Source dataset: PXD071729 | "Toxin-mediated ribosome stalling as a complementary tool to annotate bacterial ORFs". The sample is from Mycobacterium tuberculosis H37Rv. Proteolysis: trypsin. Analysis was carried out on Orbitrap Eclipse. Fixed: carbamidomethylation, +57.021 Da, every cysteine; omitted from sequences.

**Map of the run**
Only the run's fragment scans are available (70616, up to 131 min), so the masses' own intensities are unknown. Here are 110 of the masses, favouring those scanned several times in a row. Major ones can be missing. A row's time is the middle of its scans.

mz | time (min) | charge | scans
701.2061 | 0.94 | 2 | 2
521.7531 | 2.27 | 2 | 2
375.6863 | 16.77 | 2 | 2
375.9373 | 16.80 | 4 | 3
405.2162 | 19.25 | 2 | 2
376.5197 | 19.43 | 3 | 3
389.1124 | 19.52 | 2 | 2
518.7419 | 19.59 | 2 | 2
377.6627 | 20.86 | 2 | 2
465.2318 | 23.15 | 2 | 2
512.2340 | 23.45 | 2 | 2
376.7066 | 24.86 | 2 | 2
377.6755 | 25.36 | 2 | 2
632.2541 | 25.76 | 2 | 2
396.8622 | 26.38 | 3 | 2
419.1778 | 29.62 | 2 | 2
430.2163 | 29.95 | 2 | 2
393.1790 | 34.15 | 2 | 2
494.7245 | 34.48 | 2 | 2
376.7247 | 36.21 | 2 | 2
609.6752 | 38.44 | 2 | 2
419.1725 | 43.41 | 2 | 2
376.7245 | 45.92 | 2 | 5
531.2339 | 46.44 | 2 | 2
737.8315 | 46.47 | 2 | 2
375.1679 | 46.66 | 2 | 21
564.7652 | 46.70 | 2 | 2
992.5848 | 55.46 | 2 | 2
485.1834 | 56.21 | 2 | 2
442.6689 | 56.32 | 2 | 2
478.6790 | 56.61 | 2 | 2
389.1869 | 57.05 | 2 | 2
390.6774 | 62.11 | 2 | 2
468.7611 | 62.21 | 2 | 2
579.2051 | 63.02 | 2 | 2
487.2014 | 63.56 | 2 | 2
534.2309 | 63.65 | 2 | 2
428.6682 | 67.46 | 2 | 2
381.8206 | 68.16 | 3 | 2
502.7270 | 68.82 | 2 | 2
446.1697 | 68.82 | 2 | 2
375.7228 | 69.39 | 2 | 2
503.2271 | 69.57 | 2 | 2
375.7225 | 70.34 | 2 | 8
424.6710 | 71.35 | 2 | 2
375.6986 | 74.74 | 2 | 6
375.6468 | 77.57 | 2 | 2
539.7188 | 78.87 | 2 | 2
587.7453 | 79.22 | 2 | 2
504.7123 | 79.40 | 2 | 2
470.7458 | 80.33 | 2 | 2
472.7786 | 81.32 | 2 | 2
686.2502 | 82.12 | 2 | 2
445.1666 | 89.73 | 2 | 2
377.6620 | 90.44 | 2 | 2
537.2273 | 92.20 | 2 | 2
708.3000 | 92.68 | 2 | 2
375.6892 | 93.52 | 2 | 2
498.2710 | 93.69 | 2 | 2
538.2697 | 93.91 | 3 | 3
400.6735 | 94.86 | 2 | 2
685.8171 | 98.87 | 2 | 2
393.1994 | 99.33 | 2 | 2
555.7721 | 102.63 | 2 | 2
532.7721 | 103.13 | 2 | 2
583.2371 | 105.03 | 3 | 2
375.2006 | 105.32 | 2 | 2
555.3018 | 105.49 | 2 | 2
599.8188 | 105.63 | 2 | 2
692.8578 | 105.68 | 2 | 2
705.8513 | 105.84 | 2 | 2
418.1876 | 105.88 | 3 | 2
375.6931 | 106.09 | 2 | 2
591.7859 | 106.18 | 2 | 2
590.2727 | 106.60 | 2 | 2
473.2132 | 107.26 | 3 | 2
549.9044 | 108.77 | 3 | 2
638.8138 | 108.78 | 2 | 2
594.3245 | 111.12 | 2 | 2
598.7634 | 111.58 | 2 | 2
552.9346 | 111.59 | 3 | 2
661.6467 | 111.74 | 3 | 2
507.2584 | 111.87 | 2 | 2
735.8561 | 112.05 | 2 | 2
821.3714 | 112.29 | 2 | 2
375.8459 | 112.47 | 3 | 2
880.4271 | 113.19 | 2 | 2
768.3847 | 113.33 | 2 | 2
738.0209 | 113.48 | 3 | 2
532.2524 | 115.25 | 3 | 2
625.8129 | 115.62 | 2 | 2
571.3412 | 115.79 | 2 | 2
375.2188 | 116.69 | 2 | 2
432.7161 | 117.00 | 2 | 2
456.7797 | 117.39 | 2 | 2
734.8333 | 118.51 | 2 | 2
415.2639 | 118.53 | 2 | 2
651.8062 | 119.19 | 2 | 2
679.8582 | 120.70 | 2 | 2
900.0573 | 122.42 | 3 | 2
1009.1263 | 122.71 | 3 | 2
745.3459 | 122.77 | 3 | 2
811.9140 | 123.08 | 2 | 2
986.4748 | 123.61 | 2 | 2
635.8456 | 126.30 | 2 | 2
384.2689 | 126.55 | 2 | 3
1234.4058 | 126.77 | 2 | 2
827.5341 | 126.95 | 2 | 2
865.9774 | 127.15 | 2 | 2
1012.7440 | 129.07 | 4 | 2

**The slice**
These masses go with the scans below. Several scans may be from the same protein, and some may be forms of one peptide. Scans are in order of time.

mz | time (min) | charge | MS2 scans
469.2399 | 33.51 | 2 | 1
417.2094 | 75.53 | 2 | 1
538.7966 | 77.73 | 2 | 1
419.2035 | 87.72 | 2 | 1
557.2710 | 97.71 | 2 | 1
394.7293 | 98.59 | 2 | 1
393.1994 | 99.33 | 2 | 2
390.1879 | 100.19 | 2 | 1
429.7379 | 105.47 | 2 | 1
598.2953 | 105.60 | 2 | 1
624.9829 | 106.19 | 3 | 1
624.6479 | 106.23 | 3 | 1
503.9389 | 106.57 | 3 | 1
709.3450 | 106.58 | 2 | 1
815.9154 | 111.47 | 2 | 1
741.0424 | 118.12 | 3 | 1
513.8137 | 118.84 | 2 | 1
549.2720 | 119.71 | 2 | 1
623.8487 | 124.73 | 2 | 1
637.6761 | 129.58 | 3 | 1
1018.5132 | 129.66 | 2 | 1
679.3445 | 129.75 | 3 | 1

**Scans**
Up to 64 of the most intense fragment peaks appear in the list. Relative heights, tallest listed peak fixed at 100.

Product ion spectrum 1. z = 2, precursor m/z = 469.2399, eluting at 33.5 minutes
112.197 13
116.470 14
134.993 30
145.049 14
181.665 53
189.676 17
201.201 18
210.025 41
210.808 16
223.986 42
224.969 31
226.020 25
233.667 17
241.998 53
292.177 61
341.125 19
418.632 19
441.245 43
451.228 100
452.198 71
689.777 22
Peptide: unassigned

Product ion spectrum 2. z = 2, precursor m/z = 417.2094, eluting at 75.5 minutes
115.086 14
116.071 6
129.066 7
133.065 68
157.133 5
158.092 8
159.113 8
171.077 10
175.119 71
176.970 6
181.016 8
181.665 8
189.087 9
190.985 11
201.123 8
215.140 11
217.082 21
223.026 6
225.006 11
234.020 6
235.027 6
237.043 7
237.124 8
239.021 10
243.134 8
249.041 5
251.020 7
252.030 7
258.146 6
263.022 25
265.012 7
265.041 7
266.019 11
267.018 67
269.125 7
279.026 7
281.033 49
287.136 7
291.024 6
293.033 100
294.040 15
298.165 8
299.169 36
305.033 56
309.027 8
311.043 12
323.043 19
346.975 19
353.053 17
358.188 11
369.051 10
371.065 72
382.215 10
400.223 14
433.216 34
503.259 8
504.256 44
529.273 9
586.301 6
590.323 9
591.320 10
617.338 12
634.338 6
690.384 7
Peptide: TDLAGGSGR (prob. 98%)
From: Uncharacterized protein Rv2581c (Rv2581c, P9WMW3)
Explained peaks:
115.086 14 ?
116.071 6 ?
129.066 7 ?
133.065 68 ?
157.133 5 ?
158.092 8 y1-NH3
159.113 8 ?
171.077 10 ?
175.119 71 y1
176.970 6 ?
181.016 8 ?
181.665 8 ?
189.087 9 a2
190.985 11 ?
201.123 8 ?
215.140 11 ?
217.082 21 b2
223.026 6 ?
225.006 11 ?
234.020 6 ?
235.027 6 ?
237.043 7 ?
237.124 8 ?
239.021 10 ?
243.134 8 ?
249.041 5 ?
251.020 7 ?
252.030 7 ?
258.146 6 ?
263.022 25 ?
265.012 7 ?
265.041 7 ?
266.019 11 ?
267.018 67 ?
269.125 7 ?
279.026 7 ?
281.033 49 ?
287.136 7 ?
291.024 6 ?
293.033 100 ?
294.040 15 ?
298.165 8 ?
299.169 36 ?
305.033 56 ?
309.027 8 ?
311.043 12 ?
323.043 19 ?
346.975 19 ?
353.053 17 ?
358.188 11 y4-H2O
369.051 10 ?
371.065 72 ?
382.215 10 ?
400.223 14 ?
433.216 34 y5
503.259 8 ?
504.256 44 y6
529.273 9 ?
586.301 6 ?
590.323 9 ?
591.320 10 ?
617.338 12 y7
634.338 6 ?
690.384 7 ?

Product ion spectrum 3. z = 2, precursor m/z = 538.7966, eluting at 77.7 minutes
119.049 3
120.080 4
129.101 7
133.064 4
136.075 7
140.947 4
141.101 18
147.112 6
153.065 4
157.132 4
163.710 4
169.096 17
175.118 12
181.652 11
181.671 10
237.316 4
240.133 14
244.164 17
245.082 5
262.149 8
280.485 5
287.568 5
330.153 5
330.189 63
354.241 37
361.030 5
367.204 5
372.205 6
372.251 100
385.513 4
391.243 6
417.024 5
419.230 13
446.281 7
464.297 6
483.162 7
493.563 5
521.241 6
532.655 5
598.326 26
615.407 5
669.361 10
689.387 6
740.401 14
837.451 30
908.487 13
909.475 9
Peptide: APAPAAPTPQR (prob. 99%)
From: Serine/threonine-protein kinase PknI (pknI, P9WI69)
Explained peaks:
119.049 3 ?
120.080 4 ?
129.101 7 ?
133.064 4 ?
136.075 7 ?
140.947 4 ?
141.101 18 a2
147.112 6 ?
153.065 4 ?
157.132 4 ?
163.710 4 ?
169.096 17 b2
175.118 12 y1
181.652 11 ?
181.671 10 ?
237.316 4 ?
240.133 14 b3
244.164 17 ?
245.082 5 ?
262.149 8 ?
280.485 5 ?
287.568 5 ?
330.153 5 ?
330.189 63 ?
354.241 37 ?
361.030 5 ?
367.204 5 ?
372.205 6 ?
372.251 100 ?
385.513 4 ?
391.243 6 ?
417.024 5 ?
419.230 13 y8++
446.281 7 ?
464.297 6 ?
483.162 7 ?
493.563 5 ?
521.241 6 ?
532.655 5 ?
598.326 26 y5
615.407 5 ?
669.361 10 y6
689.387 6 ?
740.401 14 y7
837.451 30 y8
908.487 13 y9
909.475 9 ?

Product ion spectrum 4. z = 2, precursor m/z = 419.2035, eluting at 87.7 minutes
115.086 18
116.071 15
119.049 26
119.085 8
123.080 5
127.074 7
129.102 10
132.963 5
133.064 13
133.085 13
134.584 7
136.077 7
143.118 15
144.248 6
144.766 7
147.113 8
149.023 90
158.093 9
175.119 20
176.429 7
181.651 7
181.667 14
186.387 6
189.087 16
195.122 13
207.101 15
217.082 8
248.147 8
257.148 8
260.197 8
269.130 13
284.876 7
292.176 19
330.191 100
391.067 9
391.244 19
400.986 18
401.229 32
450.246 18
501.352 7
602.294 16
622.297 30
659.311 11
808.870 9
Peptide: none found

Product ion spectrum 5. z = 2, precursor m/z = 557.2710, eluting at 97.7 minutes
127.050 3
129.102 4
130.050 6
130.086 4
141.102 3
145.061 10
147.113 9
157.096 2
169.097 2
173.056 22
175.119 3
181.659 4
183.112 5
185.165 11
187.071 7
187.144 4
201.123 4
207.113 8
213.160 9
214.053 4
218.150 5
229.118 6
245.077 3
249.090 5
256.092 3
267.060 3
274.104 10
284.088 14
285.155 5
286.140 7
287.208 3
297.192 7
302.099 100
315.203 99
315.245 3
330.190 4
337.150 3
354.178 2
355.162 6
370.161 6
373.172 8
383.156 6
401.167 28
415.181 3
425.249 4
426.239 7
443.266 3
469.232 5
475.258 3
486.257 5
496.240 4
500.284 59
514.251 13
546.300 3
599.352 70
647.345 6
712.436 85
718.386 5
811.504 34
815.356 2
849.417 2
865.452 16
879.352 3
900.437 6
Peptide: TM(+15.99)FATAGAATR (prob. 90%)
From: Probable acyl-CoA dehydrogenase FadE24 (fadE24, P95187)
Explained peaks:
127.050 3 ?
129.102 4 ?
130.050 6 ?
130.086 4 ?
141.102 3 ?
145.061 10 ?
147.113 9 ?
157.096 2 ?
169.097 2 ?
173.056 22 ?
175.119 3 y1
181.659 4 ?
183.112 5 ?
185.165 11 ?
187.071 7 ?
187.144 4 ?
201.123 4 ?
207.113 8 ?
213.160 9 ?
214.053 4 ?
218.150 5 ?
229.118 6 ?
245.077 3 ?
249.090 5 b2
256.092 3 ?
267.060 3 ?
274.104 10 ?
284.088 14 ?
285.155 5 ?
286.140 7 ?
287.208 3 ?
297.192 7 ?
302.099 100 ?
315.203 99 ?
315.245 3 ?
330.190 4 ?
337.150 3 ?
354.178 2 ?
355.162 6 ?
370.161 6 ?
373.172 8 ?
383.156 6 ?
401.167 28 ?
415.181 3 ?
425.249 4 ?
426.239 7 ?
443.266 3 ?
469.232 5 ?
475.258 3 y5
486.257 5 ?
496.240 4 ?
500.284 59 ?
514.251 13 ?
546.300 3 y6
599.352 70 ?
647.345 6 y7
712.436 85 ?
718.386 5 y8
811.504 34 ?
815.356 2 ?
849.417 2 ?
865.452 16 y9
879.352 3 ?
900.437 6 ?

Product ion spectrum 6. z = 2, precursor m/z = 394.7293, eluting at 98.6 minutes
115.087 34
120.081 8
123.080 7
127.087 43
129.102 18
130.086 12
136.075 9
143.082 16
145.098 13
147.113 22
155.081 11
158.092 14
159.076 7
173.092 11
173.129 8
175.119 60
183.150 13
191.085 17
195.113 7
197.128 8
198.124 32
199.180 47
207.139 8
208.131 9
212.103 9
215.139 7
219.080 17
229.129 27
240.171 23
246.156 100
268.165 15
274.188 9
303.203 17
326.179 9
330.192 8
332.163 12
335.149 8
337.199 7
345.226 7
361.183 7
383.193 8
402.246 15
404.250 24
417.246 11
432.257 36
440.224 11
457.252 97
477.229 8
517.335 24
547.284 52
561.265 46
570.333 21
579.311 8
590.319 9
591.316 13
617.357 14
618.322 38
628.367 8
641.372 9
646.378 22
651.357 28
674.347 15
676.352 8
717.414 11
Peptide: AAELTGVK (prob. 99%)
From: Antitoxin VapB32 (vapB32, P9WJ33)
Explained peaks:
115.087 34 a2
120.081 8 ?
123.080 7 ?
127.087 43 ?
129.102 18 y1-H2O
130.086 12 y1-NH3
136.075 9 ?
143.082 16 b2
145.098 13 ?
147.113 22 y1
155.081 11 ?
158.092 14 ?
159.076 7 ?
173.092 11 ?
173.129 8 ?
175.119 60 ?
183.150 13 ?
191.085 17 ?
195.113 7 ?
197.128 8 ?
198.124 32 ?
199.180 47 ?
207.139 8 ?
208.131 9 ?
212.103 9 ?
215.139 7 ?
219.080 17 ?
229.129 27 ?
240.171 23 ?
246.156 100 ?
268.165 15 ?
274.188 9 ?
303.203 17 y3
326.179 9 ?
330.192 8 ?
332.163 12 ?
335.149 8 ?
337.199 7 ?
345.226 7 ?
361.183 7 ?
383.193 8 ?
402.246 15 ?
404.250 24 y4
417.246 11 ?
432.257 36 ?
440.224 11 ?
457.252 97 ?
477.229 8 ?
517.335 24 y5
547.284 52 ?
561.265 46 ?
570.333 21 ?
579.311 8 ?
590.319 9 ?
591.316 13 ?
617.357 14 ?
618.322 38 ?
628.367 8 y6-H2O
641.372 9 ?
646.378 22 y6
651.357 28 ?
674.347 15 ?
676.352 8 ?
717.414 11 y7
Probably mixed in: M(+15.99)ALPNAR [z=2] - 175.12 is y1; 219.08 is b2; 246.16 is y2; 332.16 is b3; 457.25 is y4; 570.33 is y5; 641.37 is y6

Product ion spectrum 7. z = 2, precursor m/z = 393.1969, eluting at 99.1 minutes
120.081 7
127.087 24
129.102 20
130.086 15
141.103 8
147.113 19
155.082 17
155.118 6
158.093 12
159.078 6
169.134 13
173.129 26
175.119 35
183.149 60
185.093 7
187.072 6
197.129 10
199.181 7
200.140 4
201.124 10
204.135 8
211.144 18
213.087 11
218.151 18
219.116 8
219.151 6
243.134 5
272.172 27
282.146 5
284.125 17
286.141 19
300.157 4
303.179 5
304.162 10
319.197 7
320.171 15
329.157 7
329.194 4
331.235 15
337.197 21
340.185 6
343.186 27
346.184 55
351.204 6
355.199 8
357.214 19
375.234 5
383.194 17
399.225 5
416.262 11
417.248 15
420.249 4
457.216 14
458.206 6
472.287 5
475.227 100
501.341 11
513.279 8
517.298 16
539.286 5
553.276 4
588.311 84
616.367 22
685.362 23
Peptide: M(+15.99)VSTFGK (prob. 90%)
From: Probable acyl-CoA dehydrogenase FadE4 (fadE4, P96414)
Explained peaks:
120.081 7 imm. F
127.087 24 ?
129.102 20 y1-H2O
130.086 15 y1-NH3
141.103 8 ?
147.113 19 y1
155.082 17 ?
155.118 6 ?
158.093 12 ?
159.078 6 ?
169.134 13 ?
173.129 26 ?
175.119 35 ?
183.149 60 ?
185.093 7 ?
187.072 6 ?
197.129 10 ?
199.181 7 ?
200.140 4 ?
201.124 10 ?
204.135 8 y2
211.144 18 ?
213.087 11 ?
218.151 18 ?
219.116 8 a2
219.151 6 ?
243.134 5 ?
272.172 27 ?
282.146 5 ?
284.125 17 ?
286.141 19 ?
300.157 4 ?
303.179 5 ?
304.162 10 ?
319.197 7 ?
320.171 15 ?
329.157 7 ?
329.194 4 ?
331.235 15 ?
337.197 21 ?
340.185 6 ?
343.186 27 ?
346.184 55 ?
351.204 6 y3
355.199 8 ?
357.214 19 ?
375.234 5 ?
383.194 17 ?
399.225 5 ?
416.262 11 ?
417.248 15 ?
420.249 4 ?
457.216 14 ?
458.206 6 ?
472.287 5 ?
475.227 100 ?
501.341 11 ?
513.279 8 ?
517.298 16 ?
539.286 5 y5
553.276 4 ?
588.311 84 ?
616.367 22 ?
685.362 23 ?
Probably mixed in: VPLEGGGR [z=2] - 175.12 is y1; 197.13 is b2; 346.18 is y4; 475.23 is y5; 588.31 is y6; 685.36 is y7

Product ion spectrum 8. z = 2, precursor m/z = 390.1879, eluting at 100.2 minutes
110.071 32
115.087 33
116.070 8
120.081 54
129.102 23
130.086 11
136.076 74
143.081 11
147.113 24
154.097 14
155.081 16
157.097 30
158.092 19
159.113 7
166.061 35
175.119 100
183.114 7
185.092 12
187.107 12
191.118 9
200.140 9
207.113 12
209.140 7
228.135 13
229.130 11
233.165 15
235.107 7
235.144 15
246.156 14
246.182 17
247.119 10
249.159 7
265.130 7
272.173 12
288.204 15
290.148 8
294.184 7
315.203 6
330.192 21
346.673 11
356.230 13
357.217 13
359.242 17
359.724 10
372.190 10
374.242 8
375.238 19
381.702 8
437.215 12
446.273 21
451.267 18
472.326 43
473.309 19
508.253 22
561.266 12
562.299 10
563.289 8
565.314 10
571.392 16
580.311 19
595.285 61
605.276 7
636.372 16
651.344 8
Peptide: SPSAFDR (prob. 99%)
From: Neutral ceramidase (Rv0669c, O06769)
Explained peaks:
110.071 32 ?
115.087 33 ?
116.070 8 ?
120.081 54 imm. F
129.102 23 ?
130.086 11 ?
136.076 74 ?
143.081 11 ?
147.113 24 ?
154.097 14 ?
155.081 16 ?
157.097 30 a2
158.092 19 y1-NH3
159.113 7 ?
166.061 35 ?
175.119 100 y1
183.114 7 ?
185.092 12 b2
187.107 12 ?
191.118 9 ?
200.140 9 ?
207.113 12 ?
209.140 7 ?
228.135 13 ?
229.130 11 ?
233.165 15 ?
235.107 7 ?
235.144 15 ?
246.156 14 ?
246.182 17 ?
247.119 10 ?
249.159 7 ?
265.130 7 ?
272.173 12 ?
288.204 15 ?
290.148 8 y2
294.184 7 ?
315.203 6 ?
330.192 21 ?
346.673 11 y6++
356.230 13 ?
357.217 13 ?
359.242 17 ?
359.724 10 ?
372.190 10 ?
374.242 8 ?
375.238 19 ?
381.702 8 ?
437.215 12 y3
446.273 21 ?
451.267 18 ?
472.326 43 ?
473.309 19 ?
508.253 22 y4
561.266 12 ?
562.299 10 ?
563.289 8 ?
565.314 10 ?
571.392 16 ?
580.311 19 ?
595.285 61 y5
605.276 7 ?
636.372 16 ?
651.344 8 ?

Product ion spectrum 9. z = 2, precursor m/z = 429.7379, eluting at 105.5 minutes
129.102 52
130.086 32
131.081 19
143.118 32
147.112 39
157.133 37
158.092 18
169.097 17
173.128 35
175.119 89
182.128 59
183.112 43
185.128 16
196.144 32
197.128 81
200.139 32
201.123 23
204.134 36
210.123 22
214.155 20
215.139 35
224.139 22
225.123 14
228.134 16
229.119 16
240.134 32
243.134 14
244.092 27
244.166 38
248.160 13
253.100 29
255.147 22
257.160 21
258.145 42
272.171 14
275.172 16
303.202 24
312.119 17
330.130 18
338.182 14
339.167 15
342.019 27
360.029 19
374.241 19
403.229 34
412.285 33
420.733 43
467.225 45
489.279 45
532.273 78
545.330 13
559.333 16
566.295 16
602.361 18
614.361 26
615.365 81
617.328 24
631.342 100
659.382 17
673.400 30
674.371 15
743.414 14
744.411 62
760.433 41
Peptide: QLNEVQK (prob. 75%) or QVVELDR (prob. 20%)
Another sequence also explains some of the peaks.
Explained peaks for the first candidate:
129.102 52 y1-H2O
130.086 32 y1-NH3
131.081 19 ?
143.118 32 ?
147.112 39 y1
157.133 37 ?
158.092 18 ?
169.097 17 ?
173.128 35 ?
175.119 89 ?
182.128 59 ?
183.112 43 ?
185.128 16 ?
196.144 32 ?
197.128 81 ?
200.139 32 ?
201.123 23 ?
204.134 36 ?
210.123 22 ?
214.155 20 a2
215.139 35 ?
224.139 22 b2-H2O
225.123 14 b2-NH3
228.134 16 ?
229.119 16 ?
240.134 32 ?
243.134 14 ?
244.092 27 ?
244.166 38 ?
248.160 13 ?
253.100 29 ?
255.147 22 ?
257.160 21 y2-H2O
258.145 42 y2-NH3
272.171 14 ?
275.172 16 y2
303.202 24 ?
312.119 17 ?
330.130 18 ?
338.182 14 b3-H2O
339.167 15 b3-NH3
342.019 27 ?
360.029 19 ?
374.241 19 y3
403.229 34 ?
412.285 33 ?
420.733 43 precursor-H2O++
467.225 45 b4-H2O
489.279 45 ?
532.273 78 ?
545.330 13 ?
559.333 16 ?
566.295 16 b5-H2O
602.361 18 ?
614.361 26 ?
615.365 81 ?
617.328 24 y5
631.342 100 ?
659.382 17 ?
673.400 30 ?
674.371 15 ?
743.414 14 ?
744.411 62 ?
760.433 41 ?
Probably mixed in: VSALTAAAR [z=2] - 175.12 is y1; 489.28 is y5; 602.36 is y6; 673.40 is y7; 760.43 is y8

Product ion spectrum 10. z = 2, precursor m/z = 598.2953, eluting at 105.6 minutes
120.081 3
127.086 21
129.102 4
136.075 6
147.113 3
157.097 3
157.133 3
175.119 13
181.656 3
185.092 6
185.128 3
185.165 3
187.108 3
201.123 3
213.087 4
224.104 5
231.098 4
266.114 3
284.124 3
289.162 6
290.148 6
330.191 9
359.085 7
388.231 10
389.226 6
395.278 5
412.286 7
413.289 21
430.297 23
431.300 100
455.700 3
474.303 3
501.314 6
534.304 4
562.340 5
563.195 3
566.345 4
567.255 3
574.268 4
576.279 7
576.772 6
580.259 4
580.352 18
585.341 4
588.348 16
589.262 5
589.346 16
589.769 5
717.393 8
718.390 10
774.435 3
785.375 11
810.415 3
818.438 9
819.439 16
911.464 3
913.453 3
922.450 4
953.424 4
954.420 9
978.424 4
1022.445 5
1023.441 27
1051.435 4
Peptide: DPATGGFVM(+15.99)VGK picked at isotope +1 (prob. 35%)
From: DNA ligase B (ligB, P9WNV5), if the peptide is right
Explained peaks:
120.081 3 imm. F
127.086 21 ?
129.102 4 y1-H2O
136.075 6 ?
147.113 3 y1
157.097 3 ?
157.133 3 ?
175.119 13 ?
181.656 3 ?
185.092 6 a2
185.128 3 ?
185.165 3 ?
187.108 3 y2-NH3
201.123 3 ?
213.087 4 b2
224.104 5 ?
231.098 4 ?
266.114 3 b3-H2O
284.124 3 b3
289.162 6 ?
290.148 6 ?
330.191 9 ?
359.085 7 ?
388.231 10 ?
389.226 6 ?
395.278 5 ?
412.286 7 ?
413.289 21 ?
430.297 23 ?
431.300 100 ?
455.700 3 ?
474.303 3 ?
501.314 6 ?
534.304 4 ?
562.340 5 ?
563.195 3 ?
566.345 4 ?
567.255 3 ?
574.268 4 ?
576.279 7 ?
576.772 6 ?
580.259 4 ?
580.352 18 ?
585.341 4 ?
588.348 16 ?
589.262 5 ?
589.346 16 ?
589.769 5 ?
717.393 8 ?
718.390 10 ?
774.435 3 ?
785.375 11 ?
810.415 3 y8
818.438 9 ?
819.439 16 ?
911.464 3 y9
913.453 3 ?
922.450 4 ?
953.424 4 ?
954.420 9 ?
978.424 4 ?
1022.445 5 ?
1023.441 27 ?
1051.435 4 ?

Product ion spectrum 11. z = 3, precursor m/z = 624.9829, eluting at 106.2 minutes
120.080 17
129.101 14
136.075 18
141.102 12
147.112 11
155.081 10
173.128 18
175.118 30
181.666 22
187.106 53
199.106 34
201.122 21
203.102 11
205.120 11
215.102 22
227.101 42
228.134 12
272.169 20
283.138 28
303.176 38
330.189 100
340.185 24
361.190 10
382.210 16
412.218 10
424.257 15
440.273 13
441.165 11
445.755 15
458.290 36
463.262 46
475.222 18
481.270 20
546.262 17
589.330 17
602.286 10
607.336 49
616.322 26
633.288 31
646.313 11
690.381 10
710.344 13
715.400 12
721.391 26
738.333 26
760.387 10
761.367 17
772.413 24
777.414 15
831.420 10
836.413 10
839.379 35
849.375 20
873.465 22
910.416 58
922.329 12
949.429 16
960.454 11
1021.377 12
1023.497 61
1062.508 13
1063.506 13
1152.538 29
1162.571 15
Peptide: DVNPANVVLTSQSAGDQR picked at isotope +2 (prob. 99%)
From: Serine/threonine-protein kinase PknI (pknI, P9WI69)
Explained peaks:
120.080 17 ?
129.101 14 ?
136.075 18 ?
141.102 12 ?
147.112 11 ?
155.081 10 ?
173.128 18 ?
175.118 30 y1
181.666 22 ?
187.106 53 a2
199.106 34 ?
201.122 21 ?
203.102 11 ?
205.120 11 ?
215.102 22 b2
227.101 42 ?
228.134 12 ?
272.169 20 ?
283.138 28 ?
303.176 38 y2
330.189 100 ?
340.185 24 ?
361.190 10 ?
382.210 16 ?
412.218 10 ?
424.257 15 ?
440.273 13 ?
441.165 11 ?
445.755 15 ?
458.290 36 ?
463.262 46 ?
475.222 18 y4
481.270 20 ?
546.262 17 y5
589.330 17 ?
602.286 10 ?
607.336 49 ?
616.322 26 ?
633.288 31 y6
646.313 11 ?
690.381 10 ?
710.344 13 b7
715.400 12 ?
721.391 26 ?
738.333 26 ?
760.387 10 ?
761.367 17 ?
772.413 24 ?
777.414 15 ?
831.420 10 ?
836.413 10 ?
839.379 35 ?
849.375 20 ?
873.465 22 ?
910.416 58 ?
922.329 12 ?
949.429 16 y9
960.454 11 ?
1021.377 12 ?
1023.497 61 ?
1062.508 13 y10
1063.506 13 y10 iso1
1152.538 29 ?
1162.571 15 ?

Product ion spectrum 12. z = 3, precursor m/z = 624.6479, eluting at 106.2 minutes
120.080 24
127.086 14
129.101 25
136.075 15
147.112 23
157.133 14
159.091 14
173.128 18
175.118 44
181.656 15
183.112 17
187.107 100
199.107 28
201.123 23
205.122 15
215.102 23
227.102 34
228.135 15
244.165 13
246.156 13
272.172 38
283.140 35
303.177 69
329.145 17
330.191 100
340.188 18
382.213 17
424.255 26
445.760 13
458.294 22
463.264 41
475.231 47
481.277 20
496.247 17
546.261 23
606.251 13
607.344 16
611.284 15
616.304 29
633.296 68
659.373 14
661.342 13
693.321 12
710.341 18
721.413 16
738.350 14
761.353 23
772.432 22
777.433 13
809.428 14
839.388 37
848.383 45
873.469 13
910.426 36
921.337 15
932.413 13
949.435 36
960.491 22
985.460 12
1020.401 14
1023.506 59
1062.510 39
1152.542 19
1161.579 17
Peptide: DVNPANVVLTSQSAGDQR picked at isotope +1 (prob. 99%)
From: Serine/threonine-protein kinase PknI (pknI, P9WI69)
Explained peaks:
120.080 24 ?
127.086 14 ?
129.101 25 ?
136.075 15 ?
147.112 23 ?
157.133 14 ?
159.091 14 ?
173.128 18 ?
175.118 44 y1
181.656 15 ?
183.112 17 ?
187.107 100 a2
199.107 28 ?
201.123 23 ?
205.122 15 ?
215.102 23 b2
227.102 34 ?
228.135 15 ?
244.165 13 ?
246.156 13 ?
272.172 38 ?
283.140 35 int(NPA)
303.177 69 y2
329.145 17 b3
330.191 100 ?
340.188 18 ?
382.213 17 ?
424.255 26 ?
445.760 13 ?
458.294 22 ?
463.264 41 ?
475.231 47 y4
481.277 20 int(PANVV)
496.247 17 ?
546.261 23 y5
606.251 13 ?
607.344 16 ?
611.284 15 b6
616.304 29 ?
633.296 68 y6
659.373 14 ?
661.342 13 ?
693.321 12 b7-NH3
710.341 18 b7
721.413 16 ?
738.350 14 ?
761.353 23 y7
772.432 22 ?
777.433 13 ?
809.428 14 b8
839.388 37 ?
848.383 45 y8
873.469 13 ?
910.426 36 ?
921.337 15 ?
932.413 13 y9-NH3
949.435 36 y9
960.491 22 ?
985.460 12 ?
1020.401 14 ?
1023.506 59 ?
1062.510 39 y10
1152.542 19 ?
1161.579 17 y11

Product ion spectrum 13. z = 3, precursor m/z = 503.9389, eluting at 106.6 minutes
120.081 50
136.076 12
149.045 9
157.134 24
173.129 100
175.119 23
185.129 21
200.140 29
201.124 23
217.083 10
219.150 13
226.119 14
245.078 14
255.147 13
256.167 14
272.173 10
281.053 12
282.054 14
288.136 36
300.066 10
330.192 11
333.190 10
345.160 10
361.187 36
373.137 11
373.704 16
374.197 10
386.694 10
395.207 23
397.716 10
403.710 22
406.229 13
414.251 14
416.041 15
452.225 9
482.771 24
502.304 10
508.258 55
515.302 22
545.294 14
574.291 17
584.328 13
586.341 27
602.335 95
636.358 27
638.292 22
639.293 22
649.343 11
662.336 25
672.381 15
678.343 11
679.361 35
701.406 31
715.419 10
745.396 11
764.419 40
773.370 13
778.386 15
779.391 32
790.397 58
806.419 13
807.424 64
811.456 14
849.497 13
Peptide: LAALGGTDPQATAAPR (prob. 90%)
From: Antitoxin VapB32 (vapB32, P9WJ33)
Explained peaks:
120.081 50 ?
136.076 12 ?
149.045 9 ?
157.134 24 a2
173.129 100 ?
175.119 23 y1
185.129 21 b2
200.140 29 ?
201.124 23 ?
217.083 10 ?
219.150 13 ?
226.119 14 ?
245.078 14 ?
255.147 13 y2-NH3
256.167 14 b3
272.173 10 y2
281.053 12 ?
282.054 14 ?
288.136 36 ?
300.066 10 ?
330.192 11 ?
333.190 10 ?
345.160 10 ?
361.187 36 ?
373.137 11 ?
373.704 16 ?
374.197 10 ?
386.694 10 ?
395.207 23 ?
397.716 10 y8-NH3++
403.710 22 ?
406.229 13 y8++
414.251 14 y4
416.041 15 ?
452.225 9 ?
482.771 24 ?
502.304 10 ?
508.258 55 ?
515.302 22 y5
545.294 14 ?
574.291 17 ?
584.328 13 ?
586.341 27 y6
602.335 95 ?
636.358 27 ?
638.292 22 ?
639.293 22 ?
649.343 11 ?
662.336 25 ?
672.381 15 ?
678.343 11 ?
679.361 35 ?
701.406 31 ?
715.419 10 ?
745.396 11 ?
764.419 40 ?
773.370 13 ?
778.386 15 ?
779.391 32 ?
790.397 58 ?
806.419 13 ?
807.424 64 ?
811.456 14 y8
849.497 13 ?

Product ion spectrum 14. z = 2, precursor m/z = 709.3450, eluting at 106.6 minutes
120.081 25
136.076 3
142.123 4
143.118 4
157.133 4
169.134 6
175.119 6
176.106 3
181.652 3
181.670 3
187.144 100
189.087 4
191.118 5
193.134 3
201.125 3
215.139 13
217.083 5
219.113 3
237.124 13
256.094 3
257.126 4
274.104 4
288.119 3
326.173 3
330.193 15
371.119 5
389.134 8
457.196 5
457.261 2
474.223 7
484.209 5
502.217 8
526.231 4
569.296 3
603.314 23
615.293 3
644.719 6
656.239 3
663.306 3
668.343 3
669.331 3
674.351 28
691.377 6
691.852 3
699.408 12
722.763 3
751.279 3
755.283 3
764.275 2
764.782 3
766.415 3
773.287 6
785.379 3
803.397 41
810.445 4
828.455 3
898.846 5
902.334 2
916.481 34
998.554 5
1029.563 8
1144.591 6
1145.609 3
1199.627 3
Peptide: DGTDLLEAPTTER (prob. 99%)
From: DNA ligase B (ligB, P9WNV5)
Explained peaks:
120.081 25 ?
136.076 3 ?
142.123 4 ?
143.118 4 ?
157.133 4 ?
169.134 6 ?
175.119 6 y1
176.106 3 ?
181.652 3 ?
181.670 3 ?
187.144 100 ?
189.087 4 ?
191.118 5 ?
193.134 3 ?
201.125 3 ?
215.139 13 ?
217.083 5 ?
219.113 3 ?
237.124 13 ?
256.094 3 b3-H2O
257.126 4 ?
274.104 4 b3
288.119 3 ?
326.173 3 ?
330.193 15 ?
371.119 5 b4-H2O
389.134 8 b4
457.196 5 ?
457.261 2 ?
474.223 7 a5
484.209 5 b5-H2O
502.217 8 b5
526.231 4 ?
569.296 3 ?
603.314 23 y5
615.293 3 ?
644.719 6 ?
656.239 3 ?
663.306 3 ?
668.343 3 ?
669.331 3 ?
674.351 28 y6
691.377 6 ?
691.852 3 ?
699.408 12 ?
722.763 3 ?
751.279 3 ?
755.283 3 ?
764.275 2 ?
764.782 3 ?
766.415 3 ?
773.287 6 ?
785.379 3 y7-H2O
803.397 41 y7
810.445 4 ?
828.455 3 ?
898.846 5 ?
902.334 2 ?
916.481 34 y8
998.554 5 ?
1029.563 8 y9
1144.591 6 y10
1145.609 3 ?
1199.627 3 ?

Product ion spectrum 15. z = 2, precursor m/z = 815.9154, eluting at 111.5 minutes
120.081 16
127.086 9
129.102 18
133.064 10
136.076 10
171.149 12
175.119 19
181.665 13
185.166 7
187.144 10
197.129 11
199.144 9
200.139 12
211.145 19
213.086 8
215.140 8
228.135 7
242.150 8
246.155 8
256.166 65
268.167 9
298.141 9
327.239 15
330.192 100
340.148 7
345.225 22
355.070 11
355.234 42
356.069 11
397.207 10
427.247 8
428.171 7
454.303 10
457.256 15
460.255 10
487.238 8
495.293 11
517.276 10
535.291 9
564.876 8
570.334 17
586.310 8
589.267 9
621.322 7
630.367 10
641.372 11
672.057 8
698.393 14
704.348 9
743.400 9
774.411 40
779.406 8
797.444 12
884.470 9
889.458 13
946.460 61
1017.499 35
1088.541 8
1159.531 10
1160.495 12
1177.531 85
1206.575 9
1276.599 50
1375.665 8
Peptide: GVVVVCAGDGSAVDVAR (prob. 99%)
From: Possible membrane-anchored thioredoxin-like protein (Thiol-disulfide interchange related protein) (Rv3673c, I6YGW6)
Explained peaks:
120.081 16 ?
127.086 9 ?
129.102 18 a2
133.064 10 ?
136.076 10 ?
171.149 12 int(VV-CO)
175.119 19 y1
181.665 13 ?
185.166 7 ?
187.144 10 ?
197.129 11 ?
199.144 9 int(VV)
200.139 12 ?
211.145 19 ?
213.086 8 ?
215.140 8 ?
228.135 7 ?
242.150 8 ?
246.155 8 y2
256.166 65 b3
268.167 9 ?
298.141 9 ?
327.239 15 a4
330.192 100 ?
340.148 7 ?
345.225 22 y3
355.070 11 ?
355.234 42 b4
356.069 11 ?
397.207 10 ?
427.247 8 ?
428.171 7 ?
454.303 10 b5
457.256 15 ?
460.255 10 y4
487.238 8 ?
495.293 11 ?
517.276 10 ?
535.291 9 ?
564.876 8 ?
570.334 17 ?
586.310 8 ?
589.267 9 y12++
621.322 7 ?
630.367 10 ?
641.372 11 ?
672.057 8 ?
698.393 14 ?
704.348 9 ?
743.400 9 ?
774.411 40 y8
779.406 8 ?
797.444 12 ?
884.470 9 ?
889.458 13 ?
946.460 61 y10
1017.499 35 y11
1088.541 8 ?
1159.531 10 ?
1160.495 12 y12-NH3
1177.531 85 y12
1206.575 9 ?
1276.599 50 y13
1375.665 8 y14

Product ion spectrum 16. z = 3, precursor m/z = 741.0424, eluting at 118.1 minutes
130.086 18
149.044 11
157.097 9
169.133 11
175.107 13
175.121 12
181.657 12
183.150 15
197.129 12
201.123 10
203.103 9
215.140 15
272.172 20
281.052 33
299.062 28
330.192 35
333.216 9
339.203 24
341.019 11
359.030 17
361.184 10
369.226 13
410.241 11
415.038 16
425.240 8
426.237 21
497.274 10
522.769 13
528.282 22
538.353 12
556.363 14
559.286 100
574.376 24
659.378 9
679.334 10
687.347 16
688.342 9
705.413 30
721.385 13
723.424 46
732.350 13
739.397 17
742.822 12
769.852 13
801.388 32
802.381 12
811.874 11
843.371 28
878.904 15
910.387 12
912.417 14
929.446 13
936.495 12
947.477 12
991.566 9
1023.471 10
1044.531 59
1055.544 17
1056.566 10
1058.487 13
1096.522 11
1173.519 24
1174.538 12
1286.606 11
Peptide: EISPIQAPVLDEQNQPTGER (prob. 99%)
From: Steroid 3-ketoacyl-CoA thiolase (fadA5, I6XHI4)
Explained peaks:
130.086 18 ?
149.044 11 ?
157.097 9 ?
169.133 11 ?
175.107 13 ?
175.121 12 y1
181.657 12 ?
183.150 15 ?
197.129 12 ?
201.123 10 ?
203.103 9 ?
215.140 15 a2
272.172 20 ?
281.052 33 ?
299.062 28 ?
330.192 35 ?
333.216 9 ?
339.203 24 int(PIQ)
341.019 11 ?
359.030 17 ?
361.184 10 y3
369.226 13 ?
410.241 11 int(PIQA)
415.038 16 ?
425.240 8 int(PVLD)
426.237 21 int(SPIQ)
497.274 10 ?
522.769 13 ?
528.282 22 ?
538.353 12 ?
556.363 14 ?
559.286 100 y5
574.376 24 ?
659.378 9 ?
679.334 10 ?
687.347 16 y6
688.342 9 ?
705.413 30 ?
721.385 13 b7-H2O
723.424 46 ?
732.350 13 ?
739.397 17 b7
742.822 12 ?
769.852 13 ?
801.388 32 y7
802.381 12 ?
811.874 11 ?
843.371 28 ?
878.904 15 ?
910.387 12 ?
912.417 14 y8-NH3
929.446 13 y8
936.495 12 ?
947.477 12 ?
991.566 9 ?
1023.471 10 ?
1044.531 59 ?
1055.544 17 ?
1056.566 10 ?
1058.487 13 y9
1096.522 11 ?
1173.519 24 y10
1174.538 12 ?
1286.606 11 y11

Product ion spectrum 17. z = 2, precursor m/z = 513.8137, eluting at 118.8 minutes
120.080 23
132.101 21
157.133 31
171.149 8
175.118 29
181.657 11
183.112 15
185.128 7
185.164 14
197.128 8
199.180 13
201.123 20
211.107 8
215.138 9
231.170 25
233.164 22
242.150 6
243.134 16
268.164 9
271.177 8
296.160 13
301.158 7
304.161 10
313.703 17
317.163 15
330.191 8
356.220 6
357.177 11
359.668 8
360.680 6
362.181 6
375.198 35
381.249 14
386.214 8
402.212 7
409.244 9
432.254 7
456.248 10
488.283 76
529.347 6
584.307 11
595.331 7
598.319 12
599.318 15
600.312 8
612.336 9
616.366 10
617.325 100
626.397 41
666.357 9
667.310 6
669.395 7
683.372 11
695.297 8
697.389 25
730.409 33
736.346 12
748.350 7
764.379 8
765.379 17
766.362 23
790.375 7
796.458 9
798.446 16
Peptide: AIGVAEGVVVI (prob. 90%)
From: Probable acyl-CoA dehydrogenase FadE24 (fadE24, P95187)
Explained peaks:
120.080 23 ?
132.101 21 y1
157.133 31 a2
171.149 8 ?
175.118 29 ?
181.657 11 ?
183.112 15 ?
185.128 7 b2
185.164 14 ?
197.128 8 ?
199.180 13 ?
201.123 20 ?
211.107 8 ?
215.138 9 ?
231.170 25 y2
233.164 22 ?
242.150 6 b3
243.134 16 ?
268.164 9 ?
271.177 8 ?
296.160 13 ?
301.158 7 ?
304.161 10 ?
313.703 17 ?
317.163 15 ?
330.191 8 ?
356.220 6 ?
357.177 11 ?
359.668 8 ?
360.680 6 ?
362.181 6 ?
375.198 35 ?
381.249 14 ?
386.214 8 ?
402.212 7 ?
409.244 9 ?
432.254 7 ?
456.248 10 ?
488.283 76 ?
529.347 6 ?
584.307 11 ?
595.331 7 ?
598.319 12 b7
599.318 15 ?
600.312 8 ?
612.336 9 ?
616.366 10 ?
617.325 100 ?
626.397 41 ?
666.357 9 ?
667.310 6 ?
669.395 7 a8
683.372 11 ?
695.297 8 ?
697.389 25 b8
730.409 33 ?
736.346 12 ?
748.350 7 ?
764.379 8 ?
765.379 17 ?
766.362 23 ?
790.375 7 ?
796.458 9 b9
798.446 16 ?

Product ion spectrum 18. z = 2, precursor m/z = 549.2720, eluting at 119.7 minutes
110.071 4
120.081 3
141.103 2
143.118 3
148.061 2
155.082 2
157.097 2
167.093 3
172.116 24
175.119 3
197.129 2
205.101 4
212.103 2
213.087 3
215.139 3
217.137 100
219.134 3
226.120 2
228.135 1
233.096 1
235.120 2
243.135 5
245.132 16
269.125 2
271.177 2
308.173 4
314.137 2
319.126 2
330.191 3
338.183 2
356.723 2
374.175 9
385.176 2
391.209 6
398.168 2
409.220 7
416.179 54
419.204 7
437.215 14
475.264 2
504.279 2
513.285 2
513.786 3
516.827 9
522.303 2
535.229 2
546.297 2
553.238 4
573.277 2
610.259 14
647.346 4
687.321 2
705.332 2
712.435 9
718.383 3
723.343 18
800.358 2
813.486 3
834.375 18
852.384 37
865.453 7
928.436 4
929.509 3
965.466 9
Against scan 5, the neutral mass is about 16.00 Da lighter. Recurring here: scan 5's y1, y5, y6, y7, y8 and y9. Moved by the same mass: that scan's b2 to 233.10.
Peptide: TMFATAGAATR (prob. 90%)
From: Probable acyl-CoA dehydrogenase FadE24 (fadE24, P95187)
Explained peaks:
110.071 4 ?
120.081 3 imm. F
141.103 2 ?
143.118 3 ?
148.061 2 ?
155.082 2 ?
157.097 2 ?
167.093 3 ?
172.116 24 ?
175.119 3 y1
197.129 2 ?
205.101 4 a2
212.103 2 ?
213.087 3 ?
215.139 3 ?
217.137 100 ?
219.134 3 ?
226.120 2 ?
228.135 1 ?
233.096 1 b2
235.120 2 ?
243.135 5 ?
245.132 16 ?
269.125 2 ?
271.177 2 ?
308.173 4 ?
314.137 2 ?
319.126 2 ?
330.191 3 ?
338.183 2 ?
356.723 2 ?
374.175 9 ?
385.176 2 ?
391.209 6 ?
398.168 2 ?
409.220 7 ?
416.179 54 ?
419.204 7 ?
437.215 14 ?
475.264 2 y5
504.279 2 ?
513.285 2 ?
513.786 3 ?
516.827 9 ?
522.303 2 ?
535.229 2 ?
546.297 2 y6
553.238 4 ?
573.277 2 ?
610.259 14 ?
647.346 4 y7
687.321 2 ?
705.332 2 ?
712.435 9 ?
718.383 3 y8
723.343 18 ?
800.358 2 ?
813.486 3 ?
834.375 18 ?
852.384 37 ?
865.453 7 y9
928.436 4 ?
929.509 3 ?
965.466 9 ?
Probably mixed in: MIEIGHPGGGE [z=2] - 148.06 is y1; 245.13 is b2; 319.13 is y4; 374.18 is b3; 416.18 is y5; 553.24 is y6; 610.26 is y7; 723.34 is y8; 852.38 is y9; 965.47 is y10

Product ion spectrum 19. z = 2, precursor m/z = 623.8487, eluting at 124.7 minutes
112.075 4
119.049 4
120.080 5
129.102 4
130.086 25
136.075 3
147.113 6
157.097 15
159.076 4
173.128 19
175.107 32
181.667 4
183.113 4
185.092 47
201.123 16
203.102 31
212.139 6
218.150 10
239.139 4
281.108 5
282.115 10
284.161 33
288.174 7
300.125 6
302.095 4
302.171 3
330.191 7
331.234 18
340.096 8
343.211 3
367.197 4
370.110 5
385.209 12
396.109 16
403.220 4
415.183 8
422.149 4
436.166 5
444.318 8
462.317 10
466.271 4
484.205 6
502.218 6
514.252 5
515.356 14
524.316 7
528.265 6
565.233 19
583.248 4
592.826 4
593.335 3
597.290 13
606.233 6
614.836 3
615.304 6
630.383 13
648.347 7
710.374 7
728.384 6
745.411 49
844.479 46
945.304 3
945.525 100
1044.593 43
Peptide: TTVTVDDALLAK (prob. 99%)
From: Antitoxin VapB32 (vapB32, P9WJ33)
Explained peaks:
112.075 4 ?
119.049 4 ?
120.080 5 ?
129.102 4 y1-H2O
130.086 25 y1-NH3
136.075 3 ?
147.113 6 y1
157.097 15 ?
159.076 4 ?
173.128 19 ?
175.107 32 a2
181.667 4 ?
183.113 4 ?
185.092 47 b2-H2O
201.123 16 y2-NH3
203.102 31 b2
212.139 6 ?
218.150 10 y2
239.139 4 ?
281.108 5 ?
282.115 10 ?
284.161 33 b3-H2O
288.174 7 ?
300.125 6 ?
302.095 4 ?
302.171 3 b3
330.191 7 ?
331.234 18 y3
340.096 8 ?
343.211 3 ?
367.197 4 ?
370.110 5 ?
385.209 12 b4-H2O
396.109 16 ?
403.220 4 b4
415.183 8 int(DDAL)
422.149 4 ?
436.166 5 ?
444.318 8 y4
462.317 10 ?
466.271 4 ?
484.205 6 ?
502.218 6 ?
514.252 5 ?
515.356 14 y5
524.316 7 ?
528.265 6 ?
565.233 19 ?
583.248 4 ?
592.826 4 ?
593.335 3 ?
597.290 13 ?
606.233 6 ?
614.836 3 ?
615.304 6 ?
630.383 13 y6
648.347 7 ?
710.374 7 ?
728.384 6 y7-NH3
745.411 49 y7
844.479 46 y8
945.304 3 ?
945.525 100 y9
1044.593 43 y10

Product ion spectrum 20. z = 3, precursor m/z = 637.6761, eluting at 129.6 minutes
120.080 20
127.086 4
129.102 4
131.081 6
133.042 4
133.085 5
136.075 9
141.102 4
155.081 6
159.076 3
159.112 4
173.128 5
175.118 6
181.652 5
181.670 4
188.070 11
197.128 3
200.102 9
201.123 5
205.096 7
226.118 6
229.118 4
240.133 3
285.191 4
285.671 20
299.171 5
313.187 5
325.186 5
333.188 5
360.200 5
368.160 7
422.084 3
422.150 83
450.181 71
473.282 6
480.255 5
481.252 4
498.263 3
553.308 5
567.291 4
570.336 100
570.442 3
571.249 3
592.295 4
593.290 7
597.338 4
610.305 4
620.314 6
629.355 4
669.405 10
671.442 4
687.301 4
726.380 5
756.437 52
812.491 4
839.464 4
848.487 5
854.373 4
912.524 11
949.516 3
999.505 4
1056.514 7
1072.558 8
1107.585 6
Peptide: GAALGQVELCGVSVPLNAR (prob. 99%)
From: Probable acyl-CoA dehydrogenase FadE24 (fadE24, P95187)
Explained peaks:
120.080 20 ?
127.086 4 ?
129.102 4 ?
131.081 6 ?
133.042 4 imm. C(cam)
133.085 5 ?
136.075 9 ?
141.102 4 ?
155.081 6 ?
159.076 3 ?
159.112 4 ?
173.128 5 ?
175.118 6 y1
181.652 5 ?
181.670 4 ?
188.070 11 ?
197.128 3 int(VP)
200.102 9 b3
201.123 5 int(VE-CO)
205.096 7 ?
226.118 6 ?
229.118 4 int(VE)
240.133 3 ?
285.191 4 a4
285.671 20 y5++
299.171 5 int(LGQ)
313.187 5 b4
325.186 5 int(PLN)
333.188 5 ?
360.200 5 y3
368.160 7 ?
422.084 3 ?
422.150 83 ?
450.181 71 ?
473.282 6 y4
480.255 5 b6-H2O
481.252 4 ?
498.263 3 b6
553.308 5 y5-NH3
567.291 4 ?
570.336 100 y5
570.442 3 ?
571.249 3 ?
592.295 4 ?
593.290 7 ?
597.338 4 b7
610.305 4 ?
620.314 6 ?
629.355 4 ?
669.405 10 y6
671.442 4 ?
687.301 4 ?
726.380 5 b8
756.437 52 y7
812.491 4 ?
839.464 4 b9
848.487 5 ?
854.373 4 ?
912.524 11 y9
949.516 3 ?
999.505 4 b10
1056.514 7 b11
1072.558 8 y10
1107.585 6 ?

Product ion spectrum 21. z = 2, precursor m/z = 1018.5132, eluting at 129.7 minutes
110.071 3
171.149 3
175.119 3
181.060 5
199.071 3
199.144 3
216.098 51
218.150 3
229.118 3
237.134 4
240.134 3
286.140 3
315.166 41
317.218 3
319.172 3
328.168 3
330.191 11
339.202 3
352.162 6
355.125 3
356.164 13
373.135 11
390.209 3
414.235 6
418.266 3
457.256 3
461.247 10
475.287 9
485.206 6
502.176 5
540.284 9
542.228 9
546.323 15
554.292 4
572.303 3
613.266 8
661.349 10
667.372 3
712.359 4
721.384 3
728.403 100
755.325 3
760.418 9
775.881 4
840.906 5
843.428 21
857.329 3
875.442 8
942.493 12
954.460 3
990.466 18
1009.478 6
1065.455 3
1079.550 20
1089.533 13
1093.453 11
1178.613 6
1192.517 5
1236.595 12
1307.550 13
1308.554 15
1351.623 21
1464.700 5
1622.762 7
Peptide: SQVVGTIDFVDDVDAGTVAK (prob. 99%)
From: Phosphoserine aminotransferase (serC, P9WQ73)
Explained peaks:
110.071 3 ?
171.149 3 ?
175.119 3 ?
181.060 5 ?
199.071 3 b2-NH3
199.144 3 ?
216.098 51 b2
218.150 3 y2
229.118 3 ?
237.134 4 ?
240.134 3 ?
286.140 3 int(VDA)
315.166 41 b3
317.218 3 y3
319.172 3 ?
328.168 3 ?
330.191 11 ?
339.202 3 ?
352.162 6 ?
355.125 3 ?
356.164 13 ?
373.135 11 ?
390.209 3 ?
414.235 6 b4
418.266 3 y4
457.256 3 ?
461.247 10 ?
475.287 9 y5
485.206 6 ?
502.176 5 ?
540.284 9 ?
542.228 9 ?
546.323 15 y6
554.292 4 b6-H2O
572.303 3 b6
613.266 8 ?
661.349 10 y7
667.372 3 b7-H2O
712.359 4 ?
721.384 3 ?
728.403 100 ?
755.325 3 ?
760.418 9 y8
775.881 4 ?
840.906 5 ?
843.428 21 ?
857.329 3 ?
875.442 8 y9
942.493 12 ?
954.460 3 ?
990.466 18 y10
1009.478 6 ?
1065.455 3 ?
1079.550 20 ?
1089.533 13 y11
1093.453 11 ?
1178.613 6 ?
1192.517 5 ?
1236.595 12 y12
1307.550 13 ?
1308.554 15 ?
1351.623 21 y13
1464.700 5 y14
1622.762 7 y16

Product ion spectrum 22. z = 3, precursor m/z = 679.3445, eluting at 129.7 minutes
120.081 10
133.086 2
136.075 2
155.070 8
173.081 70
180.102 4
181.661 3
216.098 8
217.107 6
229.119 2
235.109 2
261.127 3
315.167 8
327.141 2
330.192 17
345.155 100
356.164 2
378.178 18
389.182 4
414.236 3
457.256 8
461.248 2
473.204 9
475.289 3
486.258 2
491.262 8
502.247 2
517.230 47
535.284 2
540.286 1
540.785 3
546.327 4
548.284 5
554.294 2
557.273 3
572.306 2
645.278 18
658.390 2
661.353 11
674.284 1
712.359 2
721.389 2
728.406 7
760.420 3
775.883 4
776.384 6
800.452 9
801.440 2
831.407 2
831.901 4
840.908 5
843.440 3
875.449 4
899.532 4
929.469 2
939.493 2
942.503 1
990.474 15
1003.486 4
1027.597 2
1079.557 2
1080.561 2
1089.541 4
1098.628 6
The same neutral mass as scan 21, in a different charge state and at about the same time. The peaks in common include scan 21's b6, y5, y6, y7, y8, y9, y10 and y11.
Peptide: SQVVGTIDFVDDVDAGTVAK (prob. 99%)
From: Phosphoserine aminotransferase (serC, P9WQ73)
Explained peaks:
120.081 10 imm. F
133.086 2 ?
136.075 2 ?
155.070 8 ?
173.081 70 ?
180.102 4 ?
181.661 3 ?
216.098 8 b2
217.107 6 ?
229.119 2 ?
235.109 2 ?
261.127 3 ?
315.167 8 b3
327.141 2 ?
330.192 17 ?
345.155 100 ?
356.164 2 ?
378.178 18 ?
389.182 4 ?
414.236 3 b4
457.256 8 ?
461.248 2 ?
473.204 9 ?
475.289 3 y5
486.258 2 ?
491.262 8 ?
502.247 2 ?
517.230 47 ?
535.284 2 ?
540.286 1 ?
540.785 3 ?
546.327 4 y6
548.284 5 ?
554.294 2 b6-H2O
557.273 3 ?
572.306 2 b6
645.278 18 ?
658.390 2 ?
661.353 11 y7
674.284 1 ?
712.359 2 ?
721.389 2 ?
728.406 7 ?
760.420 3 y8
775.883 4 ?
776.384 6 ?
800.452 9 ?
801.440 2 ?
831.407 2 ?
831.901 4 ?
840.908 5 ?
843.440 3 ?
875.449 4 y9
899.532 4 ?
929.469 2 b9-H2O
939.493 2 ?
942.503 1 ?
990.474 15 y10
1003.486 4 ?
1027.597 2 ?
1079.557 2 ?
1080.561 2 ?
1089.541 4 y11
1098.628 6 ?
Probably mixed in: LM(+15.99)AQVAAGIEAIR [z=2] - 261.13 is b2; 658.39 is y6; 899.53 is y9; 1027.60 is y10; 1098.63 is y11

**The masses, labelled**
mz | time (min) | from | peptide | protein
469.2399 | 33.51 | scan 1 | no label | -
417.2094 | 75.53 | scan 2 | TDLAGGSGR | Rv2581c
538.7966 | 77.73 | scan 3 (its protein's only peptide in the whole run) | APAPAAPTPQR | pknI (rests on one peptide)
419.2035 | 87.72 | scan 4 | no label | -
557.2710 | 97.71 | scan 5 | TM(+15.99)FATAGAATR | fadE24
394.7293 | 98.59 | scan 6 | AAELTGVK | vapB32
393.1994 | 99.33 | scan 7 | M(+15.99)VSTFGK | fadE4
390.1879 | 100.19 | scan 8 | SPSAFDR | Rv0669c
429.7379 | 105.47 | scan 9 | QLNEVQK (uncertain) | -
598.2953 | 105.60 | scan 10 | DPATGGFVM(+15.99)VGK picked at isotope +1 (only a guess) | ligB, if the peptide is right
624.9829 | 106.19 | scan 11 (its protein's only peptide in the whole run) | DVNPANVVLTSQSAGDQR picked at isotope +2 | pknI (rests on one peptide)
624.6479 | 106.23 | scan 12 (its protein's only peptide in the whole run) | DVNPANVVLTSQSAGDQR picked at isotope +1 | pknI (rests on one peptide)
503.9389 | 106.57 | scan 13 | LAALGGTDPQATAAPR | vapB32
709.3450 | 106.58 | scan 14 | DGTDLLEAPTTER | ligB
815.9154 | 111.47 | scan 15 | GVVVVCAGDGSAVDVAR | Possible membrane-anchored thioredoxin-like protein (Thiol-disulfide interchange related protein) (I6YGW6)
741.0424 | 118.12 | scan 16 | EISPIQAPVLDEQNQPTGER | fadA5
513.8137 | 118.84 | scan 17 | AIGVAEGVVVI | fadE24
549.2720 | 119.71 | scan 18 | TMFATAGAATR | fadE24
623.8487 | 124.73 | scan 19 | TTVTVDDALLAK | vapB32
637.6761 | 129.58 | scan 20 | GAALGQVELCGVSVPLNAR | fadE24
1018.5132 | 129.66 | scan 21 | SQVVGTIDFVDDVDAGTVAK | serC
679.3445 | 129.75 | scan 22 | SQVVGTIDFVDDVDAGTVAK | serC

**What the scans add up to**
- Scans 3, 11 and 12: 2 peptides of Serine/threonine-protein kinase PknI (pknI, P9WI69). These scans cover residues 137-154 and 303-313 of its 585 residues.
- Scans 5, 17, 18 and 20: 3 peptides of Probable acyl-CoA dehydrogenase FadE24 (fadE24, P95187). These scans cover residues 72-82, 306-324 and 458-468 of its 468 residues.
- Scans 6, 13 and 19: 3 peptides of Antitoxin VapB32 (vapB32, P9WJ33). These scans cover residues 3-22 and 44-59 of its 65 residues.